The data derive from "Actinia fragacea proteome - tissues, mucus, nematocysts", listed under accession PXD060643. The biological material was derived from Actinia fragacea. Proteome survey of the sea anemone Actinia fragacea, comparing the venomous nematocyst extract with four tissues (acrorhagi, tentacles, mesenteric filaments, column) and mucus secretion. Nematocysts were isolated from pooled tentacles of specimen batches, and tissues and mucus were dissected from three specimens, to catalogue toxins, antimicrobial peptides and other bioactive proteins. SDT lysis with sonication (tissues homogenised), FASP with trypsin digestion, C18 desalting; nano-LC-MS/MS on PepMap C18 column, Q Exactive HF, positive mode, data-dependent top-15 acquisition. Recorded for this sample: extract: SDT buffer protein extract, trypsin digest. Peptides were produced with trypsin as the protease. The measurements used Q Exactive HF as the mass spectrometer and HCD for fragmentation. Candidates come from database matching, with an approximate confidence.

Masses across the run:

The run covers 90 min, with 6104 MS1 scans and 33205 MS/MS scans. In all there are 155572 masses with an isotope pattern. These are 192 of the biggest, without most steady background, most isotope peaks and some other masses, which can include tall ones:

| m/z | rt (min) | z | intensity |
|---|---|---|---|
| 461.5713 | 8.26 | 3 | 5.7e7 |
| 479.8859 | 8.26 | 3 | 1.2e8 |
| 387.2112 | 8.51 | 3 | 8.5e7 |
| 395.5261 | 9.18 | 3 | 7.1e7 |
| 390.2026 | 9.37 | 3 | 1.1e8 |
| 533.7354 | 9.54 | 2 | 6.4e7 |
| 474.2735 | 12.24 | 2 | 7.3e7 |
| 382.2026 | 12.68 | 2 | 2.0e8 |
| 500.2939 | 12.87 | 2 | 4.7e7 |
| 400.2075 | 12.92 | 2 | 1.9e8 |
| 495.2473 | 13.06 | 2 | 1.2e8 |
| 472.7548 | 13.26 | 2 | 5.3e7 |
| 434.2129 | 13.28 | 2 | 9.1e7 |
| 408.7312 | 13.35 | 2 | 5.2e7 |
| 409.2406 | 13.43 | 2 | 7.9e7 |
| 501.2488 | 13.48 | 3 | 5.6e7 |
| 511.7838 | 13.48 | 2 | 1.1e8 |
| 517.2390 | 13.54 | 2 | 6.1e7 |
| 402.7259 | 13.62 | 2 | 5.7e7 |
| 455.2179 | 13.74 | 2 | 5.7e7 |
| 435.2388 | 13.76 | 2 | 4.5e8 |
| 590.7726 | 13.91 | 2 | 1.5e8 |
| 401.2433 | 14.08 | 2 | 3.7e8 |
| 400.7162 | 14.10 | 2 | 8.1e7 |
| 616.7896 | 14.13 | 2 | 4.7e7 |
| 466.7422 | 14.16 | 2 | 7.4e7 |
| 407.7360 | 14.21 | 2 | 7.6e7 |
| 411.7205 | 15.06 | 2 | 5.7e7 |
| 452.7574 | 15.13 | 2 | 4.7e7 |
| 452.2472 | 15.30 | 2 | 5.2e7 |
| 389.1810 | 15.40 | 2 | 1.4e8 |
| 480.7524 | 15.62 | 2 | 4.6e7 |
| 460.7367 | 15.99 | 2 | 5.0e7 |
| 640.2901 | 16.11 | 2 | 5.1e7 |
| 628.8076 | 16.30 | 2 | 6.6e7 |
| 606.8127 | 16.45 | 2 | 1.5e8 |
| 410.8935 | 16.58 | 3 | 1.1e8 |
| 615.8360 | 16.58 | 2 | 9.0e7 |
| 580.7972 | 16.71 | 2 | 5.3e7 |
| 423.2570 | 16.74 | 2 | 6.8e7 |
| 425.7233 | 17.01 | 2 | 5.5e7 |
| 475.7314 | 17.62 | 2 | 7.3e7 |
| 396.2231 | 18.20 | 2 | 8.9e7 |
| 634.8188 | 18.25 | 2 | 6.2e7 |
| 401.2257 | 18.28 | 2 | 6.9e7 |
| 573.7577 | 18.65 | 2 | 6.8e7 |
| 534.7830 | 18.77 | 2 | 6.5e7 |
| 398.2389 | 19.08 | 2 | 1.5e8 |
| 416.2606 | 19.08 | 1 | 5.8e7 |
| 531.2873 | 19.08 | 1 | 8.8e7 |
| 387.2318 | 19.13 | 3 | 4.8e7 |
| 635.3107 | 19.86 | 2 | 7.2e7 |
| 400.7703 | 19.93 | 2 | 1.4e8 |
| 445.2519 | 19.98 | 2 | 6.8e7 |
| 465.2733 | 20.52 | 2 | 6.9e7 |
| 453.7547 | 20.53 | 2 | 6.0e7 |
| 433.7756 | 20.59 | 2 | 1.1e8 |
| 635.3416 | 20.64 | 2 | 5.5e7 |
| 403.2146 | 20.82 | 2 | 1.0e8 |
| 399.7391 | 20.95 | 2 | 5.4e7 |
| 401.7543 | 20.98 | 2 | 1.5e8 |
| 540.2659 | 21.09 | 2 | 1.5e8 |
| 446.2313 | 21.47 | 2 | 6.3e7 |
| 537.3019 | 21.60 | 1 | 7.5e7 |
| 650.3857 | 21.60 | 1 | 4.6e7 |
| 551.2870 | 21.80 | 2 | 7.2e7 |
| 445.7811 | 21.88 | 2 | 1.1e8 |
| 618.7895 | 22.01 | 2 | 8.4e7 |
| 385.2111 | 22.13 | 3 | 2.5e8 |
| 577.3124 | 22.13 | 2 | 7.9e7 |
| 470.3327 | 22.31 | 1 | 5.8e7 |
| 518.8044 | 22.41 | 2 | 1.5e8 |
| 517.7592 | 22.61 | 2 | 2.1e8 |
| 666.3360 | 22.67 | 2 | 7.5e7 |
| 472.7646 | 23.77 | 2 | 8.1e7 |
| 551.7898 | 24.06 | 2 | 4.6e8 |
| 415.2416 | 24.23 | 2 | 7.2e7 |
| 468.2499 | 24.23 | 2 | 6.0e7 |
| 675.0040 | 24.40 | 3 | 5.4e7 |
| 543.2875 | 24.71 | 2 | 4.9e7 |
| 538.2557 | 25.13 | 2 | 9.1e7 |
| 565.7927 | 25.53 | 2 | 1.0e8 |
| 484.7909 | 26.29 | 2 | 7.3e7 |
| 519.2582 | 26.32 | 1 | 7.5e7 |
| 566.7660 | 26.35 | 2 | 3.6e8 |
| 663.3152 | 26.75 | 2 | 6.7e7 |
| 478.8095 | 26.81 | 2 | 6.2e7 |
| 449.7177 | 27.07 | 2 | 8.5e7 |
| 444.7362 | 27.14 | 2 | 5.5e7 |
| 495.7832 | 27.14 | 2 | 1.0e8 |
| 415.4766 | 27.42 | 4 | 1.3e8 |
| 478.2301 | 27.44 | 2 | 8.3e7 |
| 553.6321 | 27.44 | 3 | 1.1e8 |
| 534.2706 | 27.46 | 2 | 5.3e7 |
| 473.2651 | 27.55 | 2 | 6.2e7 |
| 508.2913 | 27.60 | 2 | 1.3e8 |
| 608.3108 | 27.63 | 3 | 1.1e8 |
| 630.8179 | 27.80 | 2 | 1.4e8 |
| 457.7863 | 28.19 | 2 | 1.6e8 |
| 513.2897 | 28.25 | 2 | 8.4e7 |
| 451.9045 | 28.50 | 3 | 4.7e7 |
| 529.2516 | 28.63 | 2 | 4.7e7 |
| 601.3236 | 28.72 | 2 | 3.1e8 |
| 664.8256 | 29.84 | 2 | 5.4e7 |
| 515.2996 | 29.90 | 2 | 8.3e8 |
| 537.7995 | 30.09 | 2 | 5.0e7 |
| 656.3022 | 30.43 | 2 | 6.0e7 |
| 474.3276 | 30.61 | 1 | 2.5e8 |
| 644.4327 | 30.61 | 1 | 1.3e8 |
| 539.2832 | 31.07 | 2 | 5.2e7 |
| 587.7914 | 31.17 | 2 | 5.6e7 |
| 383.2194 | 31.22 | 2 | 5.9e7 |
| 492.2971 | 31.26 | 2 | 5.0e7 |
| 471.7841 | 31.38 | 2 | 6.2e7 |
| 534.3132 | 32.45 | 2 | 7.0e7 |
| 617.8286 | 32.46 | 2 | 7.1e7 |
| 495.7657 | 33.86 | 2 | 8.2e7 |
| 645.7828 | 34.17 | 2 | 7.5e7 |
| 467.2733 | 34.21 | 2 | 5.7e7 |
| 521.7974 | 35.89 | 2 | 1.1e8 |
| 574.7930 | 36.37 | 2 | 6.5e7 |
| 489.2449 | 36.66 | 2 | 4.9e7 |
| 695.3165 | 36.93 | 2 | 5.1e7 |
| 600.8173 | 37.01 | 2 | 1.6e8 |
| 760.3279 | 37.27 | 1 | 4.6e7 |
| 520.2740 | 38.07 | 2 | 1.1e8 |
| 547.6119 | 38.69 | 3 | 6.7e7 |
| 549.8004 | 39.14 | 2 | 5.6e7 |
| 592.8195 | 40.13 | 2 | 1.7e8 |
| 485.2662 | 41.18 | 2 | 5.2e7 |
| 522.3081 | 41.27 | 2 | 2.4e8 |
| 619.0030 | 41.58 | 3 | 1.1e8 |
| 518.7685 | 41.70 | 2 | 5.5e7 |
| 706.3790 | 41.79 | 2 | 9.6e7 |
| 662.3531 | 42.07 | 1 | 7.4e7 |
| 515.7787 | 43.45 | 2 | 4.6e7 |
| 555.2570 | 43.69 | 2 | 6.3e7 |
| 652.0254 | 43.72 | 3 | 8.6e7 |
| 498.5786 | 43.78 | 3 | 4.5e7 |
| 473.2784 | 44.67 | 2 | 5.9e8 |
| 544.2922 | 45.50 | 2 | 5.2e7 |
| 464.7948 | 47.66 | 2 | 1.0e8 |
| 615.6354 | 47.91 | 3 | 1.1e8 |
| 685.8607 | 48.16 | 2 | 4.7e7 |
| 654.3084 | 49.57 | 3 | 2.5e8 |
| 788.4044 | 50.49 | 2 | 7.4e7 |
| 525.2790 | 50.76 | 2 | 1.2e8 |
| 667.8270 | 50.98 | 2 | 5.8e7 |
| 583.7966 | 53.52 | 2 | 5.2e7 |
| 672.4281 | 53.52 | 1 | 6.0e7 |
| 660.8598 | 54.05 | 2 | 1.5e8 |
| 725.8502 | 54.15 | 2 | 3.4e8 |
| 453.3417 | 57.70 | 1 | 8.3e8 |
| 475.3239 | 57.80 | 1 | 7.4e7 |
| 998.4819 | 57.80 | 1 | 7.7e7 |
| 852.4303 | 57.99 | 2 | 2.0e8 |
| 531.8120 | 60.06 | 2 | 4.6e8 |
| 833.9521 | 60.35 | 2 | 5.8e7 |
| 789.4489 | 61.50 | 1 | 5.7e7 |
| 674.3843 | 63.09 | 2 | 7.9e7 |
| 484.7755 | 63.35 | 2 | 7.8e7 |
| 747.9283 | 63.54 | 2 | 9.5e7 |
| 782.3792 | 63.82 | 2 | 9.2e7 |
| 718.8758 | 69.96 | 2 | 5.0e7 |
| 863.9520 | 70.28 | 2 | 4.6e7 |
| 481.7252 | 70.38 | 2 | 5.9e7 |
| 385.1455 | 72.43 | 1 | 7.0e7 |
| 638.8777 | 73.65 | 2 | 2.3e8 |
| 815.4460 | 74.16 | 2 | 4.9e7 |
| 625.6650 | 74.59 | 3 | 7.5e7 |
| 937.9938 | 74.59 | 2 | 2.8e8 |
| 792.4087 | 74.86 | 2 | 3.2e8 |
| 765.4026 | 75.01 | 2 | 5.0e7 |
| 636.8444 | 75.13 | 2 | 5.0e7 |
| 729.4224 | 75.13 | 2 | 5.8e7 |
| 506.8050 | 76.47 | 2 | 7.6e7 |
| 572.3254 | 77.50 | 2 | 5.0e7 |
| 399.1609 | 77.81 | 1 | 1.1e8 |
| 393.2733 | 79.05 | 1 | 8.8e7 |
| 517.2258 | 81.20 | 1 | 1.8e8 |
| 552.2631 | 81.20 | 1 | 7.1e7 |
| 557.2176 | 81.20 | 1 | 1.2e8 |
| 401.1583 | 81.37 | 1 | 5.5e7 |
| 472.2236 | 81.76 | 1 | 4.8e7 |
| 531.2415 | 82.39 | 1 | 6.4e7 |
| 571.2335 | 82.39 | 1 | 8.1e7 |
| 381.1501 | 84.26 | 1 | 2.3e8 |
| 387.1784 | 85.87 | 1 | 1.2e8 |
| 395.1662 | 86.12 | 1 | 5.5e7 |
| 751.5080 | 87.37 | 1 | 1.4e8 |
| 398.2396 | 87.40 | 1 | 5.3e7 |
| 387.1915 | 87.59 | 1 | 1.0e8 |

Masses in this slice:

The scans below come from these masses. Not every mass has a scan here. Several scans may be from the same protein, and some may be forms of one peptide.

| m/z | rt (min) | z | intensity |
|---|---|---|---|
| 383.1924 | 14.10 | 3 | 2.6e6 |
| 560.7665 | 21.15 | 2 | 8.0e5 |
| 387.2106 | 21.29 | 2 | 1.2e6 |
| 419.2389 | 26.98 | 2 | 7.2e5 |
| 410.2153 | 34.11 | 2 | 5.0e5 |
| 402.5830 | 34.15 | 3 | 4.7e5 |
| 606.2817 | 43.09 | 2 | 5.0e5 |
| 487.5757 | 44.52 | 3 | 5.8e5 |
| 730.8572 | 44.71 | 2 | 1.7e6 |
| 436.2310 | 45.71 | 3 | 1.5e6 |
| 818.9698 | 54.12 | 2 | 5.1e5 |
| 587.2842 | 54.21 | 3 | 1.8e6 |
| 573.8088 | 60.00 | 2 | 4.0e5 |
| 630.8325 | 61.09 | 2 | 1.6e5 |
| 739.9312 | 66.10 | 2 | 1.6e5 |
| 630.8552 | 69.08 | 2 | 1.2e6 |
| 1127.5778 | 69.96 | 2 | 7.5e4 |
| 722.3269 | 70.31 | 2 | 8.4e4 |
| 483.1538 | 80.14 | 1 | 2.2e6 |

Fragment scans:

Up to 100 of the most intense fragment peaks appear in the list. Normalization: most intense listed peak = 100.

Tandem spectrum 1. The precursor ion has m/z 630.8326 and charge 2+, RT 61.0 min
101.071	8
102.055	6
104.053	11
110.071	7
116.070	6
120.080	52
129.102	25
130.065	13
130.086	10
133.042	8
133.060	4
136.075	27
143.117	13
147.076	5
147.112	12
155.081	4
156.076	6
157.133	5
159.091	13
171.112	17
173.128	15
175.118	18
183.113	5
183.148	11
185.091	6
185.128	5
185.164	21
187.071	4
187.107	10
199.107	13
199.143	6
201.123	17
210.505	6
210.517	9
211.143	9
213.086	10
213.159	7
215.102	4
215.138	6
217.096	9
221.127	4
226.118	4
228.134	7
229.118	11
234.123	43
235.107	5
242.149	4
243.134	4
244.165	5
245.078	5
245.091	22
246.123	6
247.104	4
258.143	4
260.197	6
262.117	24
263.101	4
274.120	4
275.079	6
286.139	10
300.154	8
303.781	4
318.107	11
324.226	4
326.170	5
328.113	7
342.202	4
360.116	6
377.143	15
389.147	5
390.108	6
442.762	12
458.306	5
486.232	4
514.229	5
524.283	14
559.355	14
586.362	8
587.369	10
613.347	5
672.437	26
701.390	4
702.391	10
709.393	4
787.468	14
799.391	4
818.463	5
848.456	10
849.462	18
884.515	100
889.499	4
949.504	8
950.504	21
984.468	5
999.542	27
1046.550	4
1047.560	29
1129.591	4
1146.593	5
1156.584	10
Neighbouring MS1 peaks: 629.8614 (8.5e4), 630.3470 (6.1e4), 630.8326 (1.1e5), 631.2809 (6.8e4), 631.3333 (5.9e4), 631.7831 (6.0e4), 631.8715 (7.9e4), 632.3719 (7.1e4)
Identified fragments: y8 = 884.515, immonium F = 120.080, a2 = 234.123, y9 = 999.542, y6 = 672.437, b2 = 262.117, b2-NH3 = 245.091, y1 = 175.118, b3 = 377.143, y5 = 559.355, y7 = 787.468, y8^2 = 442.762, DPD internal = 328.113, b3-NH3 = 360.116, y4 = 458.306, PDL internal = 326.170, y10-NH3 = 1129.591
Interpretation: NFDPDLTAVLR
Confidence: 0.99
Alternatives: none

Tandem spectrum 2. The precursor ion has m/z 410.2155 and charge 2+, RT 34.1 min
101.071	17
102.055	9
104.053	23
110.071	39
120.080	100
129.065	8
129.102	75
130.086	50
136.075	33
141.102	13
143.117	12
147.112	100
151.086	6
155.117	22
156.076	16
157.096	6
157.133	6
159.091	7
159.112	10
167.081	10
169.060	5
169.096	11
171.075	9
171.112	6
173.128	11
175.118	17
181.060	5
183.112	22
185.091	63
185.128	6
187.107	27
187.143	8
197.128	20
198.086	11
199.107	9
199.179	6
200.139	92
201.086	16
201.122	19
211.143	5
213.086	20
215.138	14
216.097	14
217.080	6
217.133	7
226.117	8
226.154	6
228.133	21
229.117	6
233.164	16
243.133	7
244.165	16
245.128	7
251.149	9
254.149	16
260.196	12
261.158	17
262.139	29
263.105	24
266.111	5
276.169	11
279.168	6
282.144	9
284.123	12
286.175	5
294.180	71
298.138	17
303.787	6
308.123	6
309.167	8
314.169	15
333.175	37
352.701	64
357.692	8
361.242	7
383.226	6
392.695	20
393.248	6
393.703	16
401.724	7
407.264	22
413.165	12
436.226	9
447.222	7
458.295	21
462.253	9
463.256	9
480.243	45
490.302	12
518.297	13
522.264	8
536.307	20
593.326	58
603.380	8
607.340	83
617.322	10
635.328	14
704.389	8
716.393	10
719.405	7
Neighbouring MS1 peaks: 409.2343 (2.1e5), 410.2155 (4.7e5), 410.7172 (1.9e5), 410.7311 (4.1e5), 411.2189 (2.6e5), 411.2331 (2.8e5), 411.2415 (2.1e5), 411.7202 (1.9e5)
Identified fragments: y1 = 147.112, immonium F = 120.080, y5 = 607.340, y1-H2O = 129.102, y2 = 294.180, y6^2 = 352.701, a2 = 185.091, y1-NH3 = 130.086, y3 = 407.264, b2 = 213.086, y4 = 536.307, PAE internal = 298.138, AEI internal = 314.169, y4-H2O = 518.297, b3 = 284.123, b4 = 413.165, y2-H2O = 276.169, immonium E = 102.055, y6 = 704.389, b3-H2O = 266.111
Interpretation: DPAEIFK
Confidence: 0.99
Alternatives: none

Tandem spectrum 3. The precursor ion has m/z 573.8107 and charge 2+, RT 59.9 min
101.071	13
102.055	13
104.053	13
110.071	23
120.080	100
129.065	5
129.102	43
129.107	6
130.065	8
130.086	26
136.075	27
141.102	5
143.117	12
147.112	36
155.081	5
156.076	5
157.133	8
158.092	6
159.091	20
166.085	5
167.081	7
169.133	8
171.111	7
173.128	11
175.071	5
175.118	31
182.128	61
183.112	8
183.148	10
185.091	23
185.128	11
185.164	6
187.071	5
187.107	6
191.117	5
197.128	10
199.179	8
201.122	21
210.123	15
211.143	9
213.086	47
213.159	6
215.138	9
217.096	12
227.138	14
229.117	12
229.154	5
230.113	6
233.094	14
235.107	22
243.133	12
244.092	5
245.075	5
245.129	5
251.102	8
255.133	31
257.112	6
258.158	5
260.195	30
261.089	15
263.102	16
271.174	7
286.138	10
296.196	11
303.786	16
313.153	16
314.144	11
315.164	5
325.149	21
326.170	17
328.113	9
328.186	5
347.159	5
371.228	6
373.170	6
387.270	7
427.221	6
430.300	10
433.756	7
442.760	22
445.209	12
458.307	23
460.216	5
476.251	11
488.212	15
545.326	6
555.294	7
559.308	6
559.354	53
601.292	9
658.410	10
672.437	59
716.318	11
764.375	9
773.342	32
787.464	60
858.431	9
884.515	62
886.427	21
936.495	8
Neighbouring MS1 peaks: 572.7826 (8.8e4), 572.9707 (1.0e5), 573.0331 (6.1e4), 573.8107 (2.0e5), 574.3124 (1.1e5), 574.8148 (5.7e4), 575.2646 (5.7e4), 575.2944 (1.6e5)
Relative to scan 1, this peptide measures about 114.04 Da lighter. Shared peaks include scan 1's y1, y4, y5, y6, y7, y8 and y8^2. Shifted by that mass: scan 1's b3 to 263.102 (b2 here).
Identified fragments: immonium F = 120.080, y8 = 884.515, y7 = 787.464, y6 = 672.437, y5 = 559.354, y1 = 175.118, y4 = 458.307, y8^2 = 442.760, a2 = 235.107, PDL internal = 326.170, b2 = 263.102, DPD internal = 328.113, y3 = 387.270, y8-H2O^2 = 433.756, y2-NH3 = 271.174, y1-NH3 = 158.092
Interpretation: FDPDLTAVLR
Confidence: 0.99
Alternatives: none

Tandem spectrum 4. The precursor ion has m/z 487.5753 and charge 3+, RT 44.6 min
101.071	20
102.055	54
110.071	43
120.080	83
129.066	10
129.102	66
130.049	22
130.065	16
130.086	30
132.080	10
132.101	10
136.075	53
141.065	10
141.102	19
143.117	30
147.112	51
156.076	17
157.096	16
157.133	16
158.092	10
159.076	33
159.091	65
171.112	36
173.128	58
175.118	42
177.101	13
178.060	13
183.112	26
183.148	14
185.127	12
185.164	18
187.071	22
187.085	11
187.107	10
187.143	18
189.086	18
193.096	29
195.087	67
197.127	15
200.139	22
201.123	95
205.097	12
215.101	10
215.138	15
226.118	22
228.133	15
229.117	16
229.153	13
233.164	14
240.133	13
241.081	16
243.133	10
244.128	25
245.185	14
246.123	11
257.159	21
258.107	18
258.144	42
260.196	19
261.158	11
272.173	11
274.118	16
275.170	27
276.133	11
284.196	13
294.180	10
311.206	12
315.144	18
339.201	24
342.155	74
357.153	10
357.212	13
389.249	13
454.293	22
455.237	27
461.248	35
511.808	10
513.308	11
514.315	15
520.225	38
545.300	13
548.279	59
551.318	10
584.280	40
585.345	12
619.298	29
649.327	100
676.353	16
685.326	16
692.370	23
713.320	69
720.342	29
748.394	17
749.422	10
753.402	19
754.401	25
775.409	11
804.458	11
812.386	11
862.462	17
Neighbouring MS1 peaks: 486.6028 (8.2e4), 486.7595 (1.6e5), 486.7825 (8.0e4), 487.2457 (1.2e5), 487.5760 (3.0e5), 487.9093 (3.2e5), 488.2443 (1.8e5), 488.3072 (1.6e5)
Identified fragments: y5 = 649.327, immonium F = 120.080, b3 = 342.155, b6 = 713.320, b2 = 195.087, y1-H2O = 129.102, immonium W = 159.091, y4 = 548.279, immonium E = 102.055, y1 = 147.112, immonium H = 110.071, y2-NH3 = 258.144, b5 = 584.280, y3 = 461.248, y1-NH3 = 130.086, y2 = 275.170, b4 = 455.237, y2-H2O = 257.159, immonium Q = 101.071, y6 = 748.394, a6 = 685.326, b7 = 812.386
Interpretation: GHFLEEVTSWQK
Confidence: 0.99
Alternatives: none

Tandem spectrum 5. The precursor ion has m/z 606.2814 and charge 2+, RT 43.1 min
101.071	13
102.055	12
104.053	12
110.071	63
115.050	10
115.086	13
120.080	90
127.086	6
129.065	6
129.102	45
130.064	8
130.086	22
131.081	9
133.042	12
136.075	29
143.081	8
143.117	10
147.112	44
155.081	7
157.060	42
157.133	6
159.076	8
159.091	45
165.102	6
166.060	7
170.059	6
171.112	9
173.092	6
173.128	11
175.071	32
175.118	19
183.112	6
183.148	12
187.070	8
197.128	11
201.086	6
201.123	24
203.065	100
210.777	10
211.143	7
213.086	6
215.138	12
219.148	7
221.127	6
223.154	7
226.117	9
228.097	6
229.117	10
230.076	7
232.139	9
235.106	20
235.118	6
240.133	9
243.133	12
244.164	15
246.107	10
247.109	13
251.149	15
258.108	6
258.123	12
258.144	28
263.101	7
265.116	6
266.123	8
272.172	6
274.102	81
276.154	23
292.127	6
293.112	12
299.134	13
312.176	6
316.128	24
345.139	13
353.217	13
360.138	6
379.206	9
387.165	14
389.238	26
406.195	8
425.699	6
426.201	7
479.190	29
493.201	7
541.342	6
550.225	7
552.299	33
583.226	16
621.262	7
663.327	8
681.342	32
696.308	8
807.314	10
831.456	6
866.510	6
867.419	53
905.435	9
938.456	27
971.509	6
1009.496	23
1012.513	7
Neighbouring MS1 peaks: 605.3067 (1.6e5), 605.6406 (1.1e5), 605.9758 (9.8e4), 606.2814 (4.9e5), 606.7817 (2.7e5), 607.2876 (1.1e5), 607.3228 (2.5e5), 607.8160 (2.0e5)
Identified fragments: b2 = 203.065, b3 = 274.102, y6 = 867.419, immonium W = 159.091, y1-H2O = 129.102, y1 = 147.112, y4 = 552.299, a2 = 175.071, y5 = 681.342, WEY internal = 479.190, immonium Y = 136.075, y2-H2O = 258.144, y7 = 938.456, y3 = 389.238, y8 = 1009.496, y2 = 276.154, y1-NH3 = 130.086, AWE internal = 387.165, b4 = 345.139, immonium E = 102.055, a3 = 246.107, EYI internal = 406.195, y5-H2O = 663.327, AWEY internal = 550.225, DAA internal = 258.108, y6-NH3^2 = 425.699
Interpretation: SDAAWEYIEK
Confidence: 0.99
Alternatives: none

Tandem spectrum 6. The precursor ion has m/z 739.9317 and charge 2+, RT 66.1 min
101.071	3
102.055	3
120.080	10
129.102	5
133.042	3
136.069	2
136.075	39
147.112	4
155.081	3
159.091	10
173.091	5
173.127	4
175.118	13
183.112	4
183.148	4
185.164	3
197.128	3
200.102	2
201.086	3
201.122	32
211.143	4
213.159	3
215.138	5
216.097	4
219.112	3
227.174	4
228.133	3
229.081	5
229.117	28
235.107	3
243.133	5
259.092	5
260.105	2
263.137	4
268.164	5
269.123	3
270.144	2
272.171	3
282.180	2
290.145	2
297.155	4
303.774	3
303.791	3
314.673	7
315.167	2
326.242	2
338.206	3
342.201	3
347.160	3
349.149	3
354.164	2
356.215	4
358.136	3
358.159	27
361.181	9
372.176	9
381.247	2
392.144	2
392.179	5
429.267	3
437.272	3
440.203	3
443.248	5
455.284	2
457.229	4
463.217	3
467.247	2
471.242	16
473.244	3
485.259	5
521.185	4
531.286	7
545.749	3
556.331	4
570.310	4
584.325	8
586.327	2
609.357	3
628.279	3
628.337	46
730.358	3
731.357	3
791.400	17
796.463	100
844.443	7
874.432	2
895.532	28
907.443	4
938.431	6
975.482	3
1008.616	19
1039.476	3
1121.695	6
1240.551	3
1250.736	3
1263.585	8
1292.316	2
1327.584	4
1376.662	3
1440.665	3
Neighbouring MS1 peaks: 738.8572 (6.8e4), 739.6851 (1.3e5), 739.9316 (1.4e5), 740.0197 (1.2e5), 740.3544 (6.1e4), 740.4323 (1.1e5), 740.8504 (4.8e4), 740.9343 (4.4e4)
Identified fragments: y7 = 796.463, a2 = 201.122, b2 = 229.117, y8 = 895.532, b3 = 358.159, y9 = 1008.616, b4 = 471.242, y1 = 175.118, EEI internal = 372.176, b5 = 584.325, y10 = 1121.695, EE internal = 259.092, EEIL internal = 485.259, EI internal = 243.133, a4 = 443.248, EI-CO internal = 215.138, LSN-H2O internal = 297.155, PL-CO internal = 183.148, PL internal = 211.143, IL internal = 227.174, a5 = 556.331, EIL internal = 356.215, LV-CO internal = 185.164, y11 = 1250.736, y4 = 473.244, y2 = 272.171, EIL-H2O internal = 338.206, immonium E = 102.055, LV internal = 213.159, VP internal = 197.128, LSN internal = 315.167, EILV internal = 455.284, EEI-H2O internal = 354.164, ILV internal = 326.242, y5 = 586.327
Interpretation: VEEILVPLLSNPR
Confidence: 0.99
Alternatives: none

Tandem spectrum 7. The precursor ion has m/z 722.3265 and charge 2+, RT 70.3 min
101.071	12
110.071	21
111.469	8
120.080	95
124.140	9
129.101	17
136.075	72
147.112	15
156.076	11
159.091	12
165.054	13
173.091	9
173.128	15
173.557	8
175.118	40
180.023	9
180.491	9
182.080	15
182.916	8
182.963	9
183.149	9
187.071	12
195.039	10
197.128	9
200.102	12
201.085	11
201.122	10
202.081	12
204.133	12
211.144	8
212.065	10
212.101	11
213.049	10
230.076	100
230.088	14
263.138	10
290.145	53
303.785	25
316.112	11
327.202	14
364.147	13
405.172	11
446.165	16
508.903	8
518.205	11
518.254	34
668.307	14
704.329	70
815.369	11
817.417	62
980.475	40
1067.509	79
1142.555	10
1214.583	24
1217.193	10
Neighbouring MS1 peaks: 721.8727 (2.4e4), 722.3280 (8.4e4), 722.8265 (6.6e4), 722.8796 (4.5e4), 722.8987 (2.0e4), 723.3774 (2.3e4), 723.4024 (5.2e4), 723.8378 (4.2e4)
Identified fragments: b2 = 230.076, immonium F = 120.080, y8 = 1067.509, immonium Y = 136.075, y5 = 704.329, y6 = 817.417, y2 = 290.145, y1 = 175.118, y7 = 980.475, y4 = 518.254, y9 = 1214.583, b4-H2O = 446.165, a2 = 202.081, immonium W = 159.091, y3 = 405.172, b2-H2O = 212.065, b2-NH3 = 213.049
Interpretation: DNFSYLWLDDR
Confidence: 0.99
Alternatives: none

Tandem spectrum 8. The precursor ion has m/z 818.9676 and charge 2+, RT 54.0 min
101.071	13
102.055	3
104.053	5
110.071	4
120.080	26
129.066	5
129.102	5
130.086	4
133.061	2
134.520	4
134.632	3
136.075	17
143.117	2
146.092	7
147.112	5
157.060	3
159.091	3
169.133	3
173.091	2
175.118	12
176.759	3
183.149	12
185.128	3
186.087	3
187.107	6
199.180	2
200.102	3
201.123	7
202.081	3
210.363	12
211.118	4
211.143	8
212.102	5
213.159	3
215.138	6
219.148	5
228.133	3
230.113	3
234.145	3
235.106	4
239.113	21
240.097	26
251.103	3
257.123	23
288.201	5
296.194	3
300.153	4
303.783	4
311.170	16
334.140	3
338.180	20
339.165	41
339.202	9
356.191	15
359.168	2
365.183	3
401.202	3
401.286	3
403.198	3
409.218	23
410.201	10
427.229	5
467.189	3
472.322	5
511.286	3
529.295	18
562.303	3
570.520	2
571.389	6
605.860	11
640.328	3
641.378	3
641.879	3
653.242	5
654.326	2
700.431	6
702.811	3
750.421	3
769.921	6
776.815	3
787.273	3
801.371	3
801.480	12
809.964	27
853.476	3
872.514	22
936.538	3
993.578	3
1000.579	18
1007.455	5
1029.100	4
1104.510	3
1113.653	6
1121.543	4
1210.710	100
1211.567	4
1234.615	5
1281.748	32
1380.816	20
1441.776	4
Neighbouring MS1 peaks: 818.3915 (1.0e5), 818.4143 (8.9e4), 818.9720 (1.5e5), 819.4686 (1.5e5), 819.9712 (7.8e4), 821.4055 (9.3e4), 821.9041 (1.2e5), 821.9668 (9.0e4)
Identified fragments: y11 = 1210.710, b3-NH3 = 339.165, y12 = 1281.748, precursor-H2O^2 = 809.964, b2-NH3 = 240.097, b2 = 257.123, b4-H2O = 409.218, y8 = 872.514, b2-H2O = 239.113, y13 = 1380.816, b3-H2O = 338.180, y9 = 1000.579, b3 = 356.191, a1 = 101.071, PL-CO internal = 183.149, y1 = 175.118, y7 = 801.480, y11^2 = 605.860, b4-NH3 = 410.201, PLQ internal = 339.202, PL internal = 211.143, y10 = 1113.653, y5 = 571.389, y6 = 700.431, y2 = 288.201, b4 = 427.229, y4 = 472.322, EVA internal = 300.153, PLQAT internal = 511.286, AI internal = 185.128, QA internal = 200.102, y12^2 13C = 641.879, y3 = 401.286, immonium E = 102.055, PLQATE internal = 640.328, y12^2 = 641.378, ATEV internal = 401.202, QV internal = 228.133, AT internal = 173.091
Interpretation: QQVAPLQATEVAIIR
Confidence: 0.99
Alternatives: none

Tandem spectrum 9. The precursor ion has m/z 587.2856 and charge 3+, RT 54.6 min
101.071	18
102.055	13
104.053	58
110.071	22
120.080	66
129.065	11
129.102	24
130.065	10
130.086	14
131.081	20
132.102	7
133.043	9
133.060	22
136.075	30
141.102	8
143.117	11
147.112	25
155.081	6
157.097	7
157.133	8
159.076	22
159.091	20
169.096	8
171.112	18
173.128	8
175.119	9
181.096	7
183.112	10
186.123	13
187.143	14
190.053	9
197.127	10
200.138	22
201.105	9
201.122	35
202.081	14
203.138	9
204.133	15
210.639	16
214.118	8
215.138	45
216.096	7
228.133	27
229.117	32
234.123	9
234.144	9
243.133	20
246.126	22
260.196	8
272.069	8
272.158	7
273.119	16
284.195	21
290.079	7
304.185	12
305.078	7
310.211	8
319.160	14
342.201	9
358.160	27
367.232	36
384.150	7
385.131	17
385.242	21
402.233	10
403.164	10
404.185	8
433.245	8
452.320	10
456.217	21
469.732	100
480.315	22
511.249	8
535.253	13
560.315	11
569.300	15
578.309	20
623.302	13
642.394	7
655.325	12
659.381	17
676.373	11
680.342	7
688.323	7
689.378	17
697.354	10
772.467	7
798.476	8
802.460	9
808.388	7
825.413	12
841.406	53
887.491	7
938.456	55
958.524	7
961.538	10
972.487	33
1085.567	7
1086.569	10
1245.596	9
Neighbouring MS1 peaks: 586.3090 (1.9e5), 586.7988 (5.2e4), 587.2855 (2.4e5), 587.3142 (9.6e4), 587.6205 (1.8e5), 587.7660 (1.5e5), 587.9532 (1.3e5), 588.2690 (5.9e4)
Identified fragments: immonium F = 120.080, y8 = 972.487, y1 = 147.112, y1-H2O = 129.102, immonium H = 110.071, b2 = 159.076, y4 = 456.217, a2 = 131.081, immonium Q = 101.071, b3 = 273.119, y2 = 204.133, y5 = 569.300, y3 = 319.160, y1-NH3 = 130.086, y2-H2O = 186.123, y10^2 = 623.302, immonium E = 102.055, y7 = 825.413, y6 = 697.354, LEC(cam) internal = 403.164, immonium C(cam) = 133.043, y10 = 1245.596, y9 = 1085.567, y7-NH3 = 808.388
Interpretation: ASNLEC(cam)IFQQLHDGK
Confidence: 0.99
Alternatives: none

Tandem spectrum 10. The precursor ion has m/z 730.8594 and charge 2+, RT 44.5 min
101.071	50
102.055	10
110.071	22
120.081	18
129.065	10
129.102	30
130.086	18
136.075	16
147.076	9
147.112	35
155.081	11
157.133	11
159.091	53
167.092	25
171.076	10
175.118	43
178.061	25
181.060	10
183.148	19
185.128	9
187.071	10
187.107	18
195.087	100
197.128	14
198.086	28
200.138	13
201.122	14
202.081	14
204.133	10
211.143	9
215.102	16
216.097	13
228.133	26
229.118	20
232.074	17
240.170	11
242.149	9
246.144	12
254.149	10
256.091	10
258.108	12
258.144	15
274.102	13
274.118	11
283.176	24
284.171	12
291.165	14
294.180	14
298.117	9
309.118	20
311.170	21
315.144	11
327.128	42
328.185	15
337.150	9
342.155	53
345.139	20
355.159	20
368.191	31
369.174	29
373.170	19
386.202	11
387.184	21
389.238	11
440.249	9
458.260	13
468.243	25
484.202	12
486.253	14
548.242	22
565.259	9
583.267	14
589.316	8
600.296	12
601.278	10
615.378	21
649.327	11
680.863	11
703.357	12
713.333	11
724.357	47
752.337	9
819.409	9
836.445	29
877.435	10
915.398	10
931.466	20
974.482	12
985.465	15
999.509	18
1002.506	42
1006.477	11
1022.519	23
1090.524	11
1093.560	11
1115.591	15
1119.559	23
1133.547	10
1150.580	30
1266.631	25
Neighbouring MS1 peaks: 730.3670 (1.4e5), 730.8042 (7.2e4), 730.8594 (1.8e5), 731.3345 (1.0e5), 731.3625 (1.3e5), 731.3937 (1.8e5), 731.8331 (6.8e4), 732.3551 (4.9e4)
The same neutral mass as scan 4, in a different charge state and at about the same time. Shared peaks include that scan's b2, b3, y1 and y5.
Identified fragments: b2 = 195.087, b3 = 342.155, immonium W = 159.091, immonium Q = 101.071, y1 = 147.112, y1-H2O = 129.102, y10 = 1266.631, a2 = 167.092, y9 = 1119.559, immonium H = 110.071, y1-NH3 = 130.086, immonium F = 120.081, y2-NH3 = 258.144, y5 = 649.327, y8 = 1006.477, immonium E = 102.055, y7 = 877.435
Interpretation: GHFLEEVTSWQK
Confidence: 0.99
Alternatives: none

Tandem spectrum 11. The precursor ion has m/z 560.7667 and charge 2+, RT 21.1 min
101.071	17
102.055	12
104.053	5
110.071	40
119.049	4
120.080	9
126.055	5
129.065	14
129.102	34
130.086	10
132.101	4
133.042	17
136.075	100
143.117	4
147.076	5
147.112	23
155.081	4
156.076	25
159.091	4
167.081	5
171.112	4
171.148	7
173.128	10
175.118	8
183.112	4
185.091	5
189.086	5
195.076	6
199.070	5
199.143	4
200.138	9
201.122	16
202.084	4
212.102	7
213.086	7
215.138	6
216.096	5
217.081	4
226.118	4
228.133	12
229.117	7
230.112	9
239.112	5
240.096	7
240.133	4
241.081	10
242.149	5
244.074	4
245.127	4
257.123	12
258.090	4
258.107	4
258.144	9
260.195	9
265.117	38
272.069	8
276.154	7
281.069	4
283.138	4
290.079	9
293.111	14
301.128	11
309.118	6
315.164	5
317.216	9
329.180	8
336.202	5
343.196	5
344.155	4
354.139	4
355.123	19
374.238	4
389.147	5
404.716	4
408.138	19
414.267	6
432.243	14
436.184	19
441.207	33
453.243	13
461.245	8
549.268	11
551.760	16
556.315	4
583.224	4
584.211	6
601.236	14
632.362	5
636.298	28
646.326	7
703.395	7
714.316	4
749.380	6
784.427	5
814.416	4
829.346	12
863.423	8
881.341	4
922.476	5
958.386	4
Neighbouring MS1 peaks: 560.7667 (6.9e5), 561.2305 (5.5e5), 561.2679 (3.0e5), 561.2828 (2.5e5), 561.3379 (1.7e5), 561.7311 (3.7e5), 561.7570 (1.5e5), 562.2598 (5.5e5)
Identified fragments: y1-H2O = 129.102, y5 = 636.298, y1 = 147.112, b3-NH3 = 355.123, y3 = 436.184, immonium C(cam) = 133.042, a1 = 101.071, precursor-H2O^2 = 551.760, immonium E = 102.055, y4 = 549.268, y1-NH3 = 130.086, b2-NH3 = 241.081, y2-H2O = 258.144, a2 = 230.112, y7 = 863.423, y2 = 276.154, b2-H2O = 240.096, y6 = 749.380, NLS internal = 315.164, b3-H2O = 354.139, b2 = 258.107, a3 = 344.155
Interpretation: QENLSLC(cam)EK
Confidence: 0.99
Alternatives: none

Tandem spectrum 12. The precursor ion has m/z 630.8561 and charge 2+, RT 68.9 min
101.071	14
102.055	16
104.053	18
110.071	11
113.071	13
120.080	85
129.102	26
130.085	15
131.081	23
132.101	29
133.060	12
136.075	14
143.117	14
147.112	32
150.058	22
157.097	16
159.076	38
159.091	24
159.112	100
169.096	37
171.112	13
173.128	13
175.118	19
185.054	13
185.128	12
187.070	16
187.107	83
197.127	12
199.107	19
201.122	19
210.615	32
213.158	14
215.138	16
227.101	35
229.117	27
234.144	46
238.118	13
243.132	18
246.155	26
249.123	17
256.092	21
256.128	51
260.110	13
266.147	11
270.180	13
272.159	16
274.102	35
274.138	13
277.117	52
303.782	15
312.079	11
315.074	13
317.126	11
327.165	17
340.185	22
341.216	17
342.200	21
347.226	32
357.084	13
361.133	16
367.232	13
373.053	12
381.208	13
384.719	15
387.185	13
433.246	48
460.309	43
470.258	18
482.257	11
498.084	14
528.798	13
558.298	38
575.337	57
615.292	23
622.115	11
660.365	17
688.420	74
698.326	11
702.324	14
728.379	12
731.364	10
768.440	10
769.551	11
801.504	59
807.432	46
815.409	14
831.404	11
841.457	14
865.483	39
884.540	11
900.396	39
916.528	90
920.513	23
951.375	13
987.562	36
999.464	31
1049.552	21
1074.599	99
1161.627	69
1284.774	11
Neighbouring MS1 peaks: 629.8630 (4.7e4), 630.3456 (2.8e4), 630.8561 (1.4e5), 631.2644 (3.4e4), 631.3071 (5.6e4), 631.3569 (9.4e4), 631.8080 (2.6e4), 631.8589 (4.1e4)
Identified fragments: a2 = 159.112, y10 = 1074.599, y8 = 916.528, b2 = 187.107, y6 = 688.420, y11 = 1161.627, y7 = 801.504, y5 = 575.337, b3-H2O = 256.128, y2 = 234.144, y4 = 460.309, b2-H2O = 169.096, y9 = 987.562, SAD internal = 274.102, y3 = 347.226, y1 = 147.112, y1-H2O = 129.102, DLL internal = 342.200, SAD-H2O internal = 256.092, b4-H2O = 327.165, SSAD internal = 361.133, y1-NH3 = 130.085, y10-H2O^2 = 528.798, SADL internal = 387.185, b3 = 274.138
Interpretation: VSSADLLDILSK
Confidence: 0.99
Alternatives: none

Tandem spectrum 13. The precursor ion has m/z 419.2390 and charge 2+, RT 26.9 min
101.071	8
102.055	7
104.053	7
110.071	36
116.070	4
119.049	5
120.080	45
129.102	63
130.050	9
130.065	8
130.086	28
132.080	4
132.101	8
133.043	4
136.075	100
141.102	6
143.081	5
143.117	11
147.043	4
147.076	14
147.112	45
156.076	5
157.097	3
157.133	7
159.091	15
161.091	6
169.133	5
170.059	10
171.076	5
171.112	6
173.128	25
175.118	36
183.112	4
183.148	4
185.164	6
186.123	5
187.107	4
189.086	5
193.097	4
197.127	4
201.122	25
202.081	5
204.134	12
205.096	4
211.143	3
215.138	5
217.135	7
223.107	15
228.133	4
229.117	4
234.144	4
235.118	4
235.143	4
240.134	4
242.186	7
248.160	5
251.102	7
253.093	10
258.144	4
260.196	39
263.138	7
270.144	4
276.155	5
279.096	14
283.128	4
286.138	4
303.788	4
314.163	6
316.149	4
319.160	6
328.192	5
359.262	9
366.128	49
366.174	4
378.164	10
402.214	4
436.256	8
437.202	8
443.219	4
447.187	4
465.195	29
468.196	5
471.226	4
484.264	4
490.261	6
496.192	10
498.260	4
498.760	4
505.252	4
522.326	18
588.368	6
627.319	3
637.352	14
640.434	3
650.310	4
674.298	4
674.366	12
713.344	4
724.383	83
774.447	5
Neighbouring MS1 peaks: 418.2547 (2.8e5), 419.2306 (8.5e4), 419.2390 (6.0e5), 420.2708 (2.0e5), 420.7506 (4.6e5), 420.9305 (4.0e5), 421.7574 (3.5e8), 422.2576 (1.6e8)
Identified fragments: immonium Y = 136.075, y6 = 724.383, y1-H2O = 129.102, SDY internal = 366.128, y1 = 147.112, y2 = 260.196, SDYV internal = 465.195, y1-NH3 = 130.086, b2 = 201.122, a2 = 173.128, y4 = 522.326, y5 = 637.352, DYV internal = 378.164, y3 = 359.262, y2-H2O = 242.186, b2-H2O = 183.112, b3 = 316.149
Interpretation: ISDYVLK
Confidence: 0.99
Alternatives: none

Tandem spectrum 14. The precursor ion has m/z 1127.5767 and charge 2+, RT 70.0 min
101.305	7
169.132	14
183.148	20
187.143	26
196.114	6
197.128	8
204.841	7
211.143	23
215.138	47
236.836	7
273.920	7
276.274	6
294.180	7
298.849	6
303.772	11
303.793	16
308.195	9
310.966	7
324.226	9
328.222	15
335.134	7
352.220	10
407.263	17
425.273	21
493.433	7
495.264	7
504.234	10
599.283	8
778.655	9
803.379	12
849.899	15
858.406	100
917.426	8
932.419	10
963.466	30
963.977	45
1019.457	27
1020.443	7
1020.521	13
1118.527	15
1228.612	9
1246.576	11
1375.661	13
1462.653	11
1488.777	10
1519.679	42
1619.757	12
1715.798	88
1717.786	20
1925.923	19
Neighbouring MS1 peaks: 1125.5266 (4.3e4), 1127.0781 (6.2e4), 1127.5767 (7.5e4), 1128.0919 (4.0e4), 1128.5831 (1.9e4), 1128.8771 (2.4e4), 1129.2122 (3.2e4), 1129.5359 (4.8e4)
Identified fragments: y16^2 = 858.406, y16 = 1715.798, b2 = 215.138, y14 = 1519.679, y18^2 = 963.466, y9 = 1019.457, a2 = 187.143, LP internal = 211.143, b4 = 425.273, LP-CO internal = 183.148, y18 = 1925.923, b4-H2O = 407.263, b3 = 328.222, y10 = 1118.527, y16-NH3^2 = 849.899, y7 = 803.379, y13 = 1462.653, y11 = 1246.576, y4 = 504.234, y8 = 932.419, LLP internal = 324.226, PLP internal = 308.195, b2-H2O = 197.128
Interpretation: TLLPLPVGSEQVSEAVEAEER via the M+1 peak
Confidence: 0.99
Alternatives: none

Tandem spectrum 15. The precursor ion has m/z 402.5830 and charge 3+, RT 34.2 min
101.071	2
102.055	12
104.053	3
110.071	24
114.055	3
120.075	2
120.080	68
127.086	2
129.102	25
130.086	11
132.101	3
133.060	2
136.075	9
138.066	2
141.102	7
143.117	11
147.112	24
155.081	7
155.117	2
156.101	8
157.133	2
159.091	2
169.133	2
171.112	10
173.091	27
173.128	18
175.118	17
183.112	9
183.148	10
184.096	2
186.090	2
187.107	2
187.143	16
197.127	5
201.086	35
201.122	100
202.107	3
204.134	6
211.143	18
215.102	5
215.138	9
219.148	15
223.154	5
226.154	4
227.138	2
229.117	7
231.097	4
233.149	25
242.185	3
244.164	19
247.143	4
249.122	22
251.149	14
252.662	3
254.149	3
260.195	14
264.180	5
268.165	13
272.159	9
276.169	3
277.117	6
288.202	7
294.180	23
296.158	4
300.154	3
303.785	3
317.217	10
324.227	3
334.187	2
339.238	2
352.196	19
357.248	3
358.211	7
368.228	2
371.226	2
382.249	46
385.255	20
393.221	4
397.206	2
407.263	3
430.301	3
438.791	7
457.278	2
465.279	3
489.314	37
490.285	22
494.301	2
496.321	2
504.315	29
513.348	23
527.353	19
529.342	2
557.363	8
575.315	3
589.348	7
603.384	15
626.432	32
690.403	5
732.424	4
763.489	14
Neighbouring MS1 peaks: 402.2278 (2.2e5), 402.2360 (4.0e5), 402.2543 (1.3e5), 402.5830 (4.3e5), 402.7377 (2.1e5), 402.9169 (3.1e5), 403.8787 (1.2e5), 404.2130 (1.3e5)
Identified fragments: a2 = 201.122, y6^2 = 382.249, y8^2 = 489.314, y5 = 626.432, immonium H = 110.071, y4 = 513.348, y3 = 385.255, TLH internal = 352.196, y1 = 175.118, y6 = 763.489, y7^2 = 438.791, b2 = 229.117, y2 = 288.202, ITLH internal = 465.279, y3-NH3 = 368.228, LKP internal = 339.238, TLH-H2O internal = 334.187, y4-NH3 = 496.321
Interpretation: DITLHLKPLR
Confidence: 0.99
Alternatives: none

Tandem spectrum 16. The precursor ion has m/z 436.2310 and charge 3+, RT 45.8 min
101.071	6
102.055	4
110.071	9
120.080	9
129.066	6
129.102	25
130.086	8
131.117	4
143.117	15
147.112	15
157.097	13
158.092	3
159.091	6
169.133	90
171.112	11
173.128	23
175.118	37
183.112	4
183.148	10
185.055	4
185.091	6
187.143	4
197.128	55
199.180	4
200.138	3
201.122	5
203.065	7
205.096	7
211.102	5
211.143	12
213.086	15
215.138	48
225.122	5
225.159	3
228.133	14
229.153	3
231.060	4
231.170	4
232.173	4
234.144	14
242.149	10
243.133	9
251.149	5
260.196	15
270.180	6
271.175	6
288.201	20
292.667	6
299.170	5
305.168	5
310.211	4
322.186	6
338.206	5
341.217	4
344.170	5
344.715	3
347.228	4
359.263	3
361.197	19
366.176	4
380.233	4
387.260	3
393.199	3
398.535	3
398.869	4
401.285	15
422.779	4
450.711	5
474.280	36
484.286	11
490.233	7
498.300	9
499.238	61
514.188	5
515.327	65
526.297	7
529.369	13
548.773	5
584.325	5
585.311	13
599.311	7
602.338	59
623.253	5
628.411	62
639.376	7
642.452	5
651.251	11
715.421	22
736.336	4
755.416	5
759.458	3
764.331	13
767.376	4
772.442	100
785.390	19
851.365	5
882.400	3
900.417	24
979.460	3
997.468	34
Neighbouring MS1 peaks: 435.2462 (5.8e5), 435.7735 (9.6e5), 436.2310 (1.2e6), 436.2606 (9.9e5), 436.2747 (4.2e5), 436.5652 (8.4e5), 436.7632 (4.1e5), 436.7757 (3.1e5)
Identified fragments: y8^2 = 499.238, y8 = 997.468, y1-H2O = 129.102, y7 = 900.417, y6 = 785.390, y1 = 147.112, y2 = 234.144, b2 = 211.143, y4 = 484.286, a2 = 183.148, immonium H = 110.071, y1-NH3 = 130.086, y5 = 599.311, y8-H2O^2 = 490.233, immonium W = 159.091, y7^2 = 450.711, y9^2 = 548.773, y6-H2O = 767.376, y10^3 13C = 398.869, b3 = 310.211, y3 = 347.228, y10^3 = 398.535, y6^2 = 393.199, y8-H2O = 979.460, y7-H2O = 882.400
Interpretation: LPVPDWDHLSK
Confidence: 0.99
Alternatives: none

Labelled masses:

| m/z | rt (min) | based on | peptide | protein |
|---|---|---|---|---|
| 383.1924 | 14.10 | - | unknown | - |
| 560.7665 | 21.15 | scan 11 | QENLSLC(cam)EK | LOW QUALITY PROTEIN: dynein beta chain, ciliary-like (A0A6P8HER0) |
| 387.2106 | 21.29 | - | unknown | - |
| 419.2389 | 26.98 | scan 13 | ISDYVLK | LOW QUALITY PROTEIN: dynein beta chain, ciliary-like (A0A6P8HER0) |
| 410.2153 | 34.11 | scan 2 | DPAEIFK | LOW QUALITY PROTEIN: dynein beta chain, ciliary-like (A0A6P8HER0) |
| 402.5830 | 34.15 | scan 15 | DITLHLKPLR | LOW QUALITY PROTEIN: dynein beta chain, ciliary-like (A0A6P8HER0) |
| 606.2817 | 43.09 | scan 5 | SDAAWEYIEK | LOW QUALITY PROTEIN: dynein beta chain, ciliary-like (A0A6P8HER0) |
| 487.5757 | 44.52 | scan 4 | GHFLEEVTSWQK | LOW QUALITY PROTEIN: dynein beta chain, ciliary-like (A0A6P8HER0) |
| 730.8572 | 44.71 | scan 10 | GHFLEEVTSWQK | LOW QUALITY PROTEIN: dynein beta chain, ciliary-like (A0A6P8HER0) |
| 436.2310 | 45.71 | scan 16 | LPVPDWDHLSK | LOW QUALITY PROTEIN: dynein beta chain, ciliary-like (A0A6P8HER0) |
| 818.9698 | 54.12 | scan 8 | QQVAPLQATEVAIIR | LOW QUALITY PROTEIN: dynein beta chain, ciliary-like (A0A6P8HER0) |
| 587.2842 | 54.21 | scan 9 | ASNLEC(cam)IFQQLHDGK | LOW QUALITY PROTEIN: dynein beta chain, ciliary-like (A0A6P8HER0) |
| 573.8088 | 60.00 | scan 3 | FDPDLTAVLR | LOW QUALITY PROTEIN: dynein beta chain, ciliary-like (A0A6P8HER0) |
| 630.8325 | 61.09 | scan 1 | NFDPDLTAVLR | LOW QUALITY PROTEIN: dynein beta chain, ciliary-like (A0A6P8HER0) |
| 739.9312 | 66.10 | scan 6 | VEEILVPLLSNPR | LOW QUALITY PROTEIN: dynein beta chain, ciliary-like (A0A6P8HER0) |
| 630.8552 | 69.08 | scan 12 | VSSADLLDILSK | LOW QUALITY PROTEIN: dynein beta chain, ciliary-like (A0A6P8HER0) |
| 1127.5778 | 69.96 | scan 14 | TLLPLPVGSEQVSEAVEAEER via the M+1 peak | LOW QUALITY PROTEIN: dynein beta chain, ciliary-like (A0A6P8HER0) |
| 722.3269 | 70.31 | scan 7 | DNFSYLWLDDR | LOW QUALITY PROTEIN: dynein beta chain, ciliary-like (A0A6P8HER0) |
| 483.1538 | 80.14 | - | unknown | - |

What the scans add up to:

- Scans 1, 2, 3, 4, 5, 6, 7, 8, 9, 10, 11, 12, 13, 14, 15 and 16: 15 peptides of LOW QUALITY PROTEIN: dynein beta chain, ciliary-like (LOC116291215, A0A6P8HER0, Actinia tenebrosa). These scans cover residues 11-17, 113-125, 160-180, 234-248, 283-292, 353-359, 663-673, 754-763, 983-993, 1182-1196, 1461-1472, 1552-1560, 1579-1590 and 2740-2750 of its 4456 residues.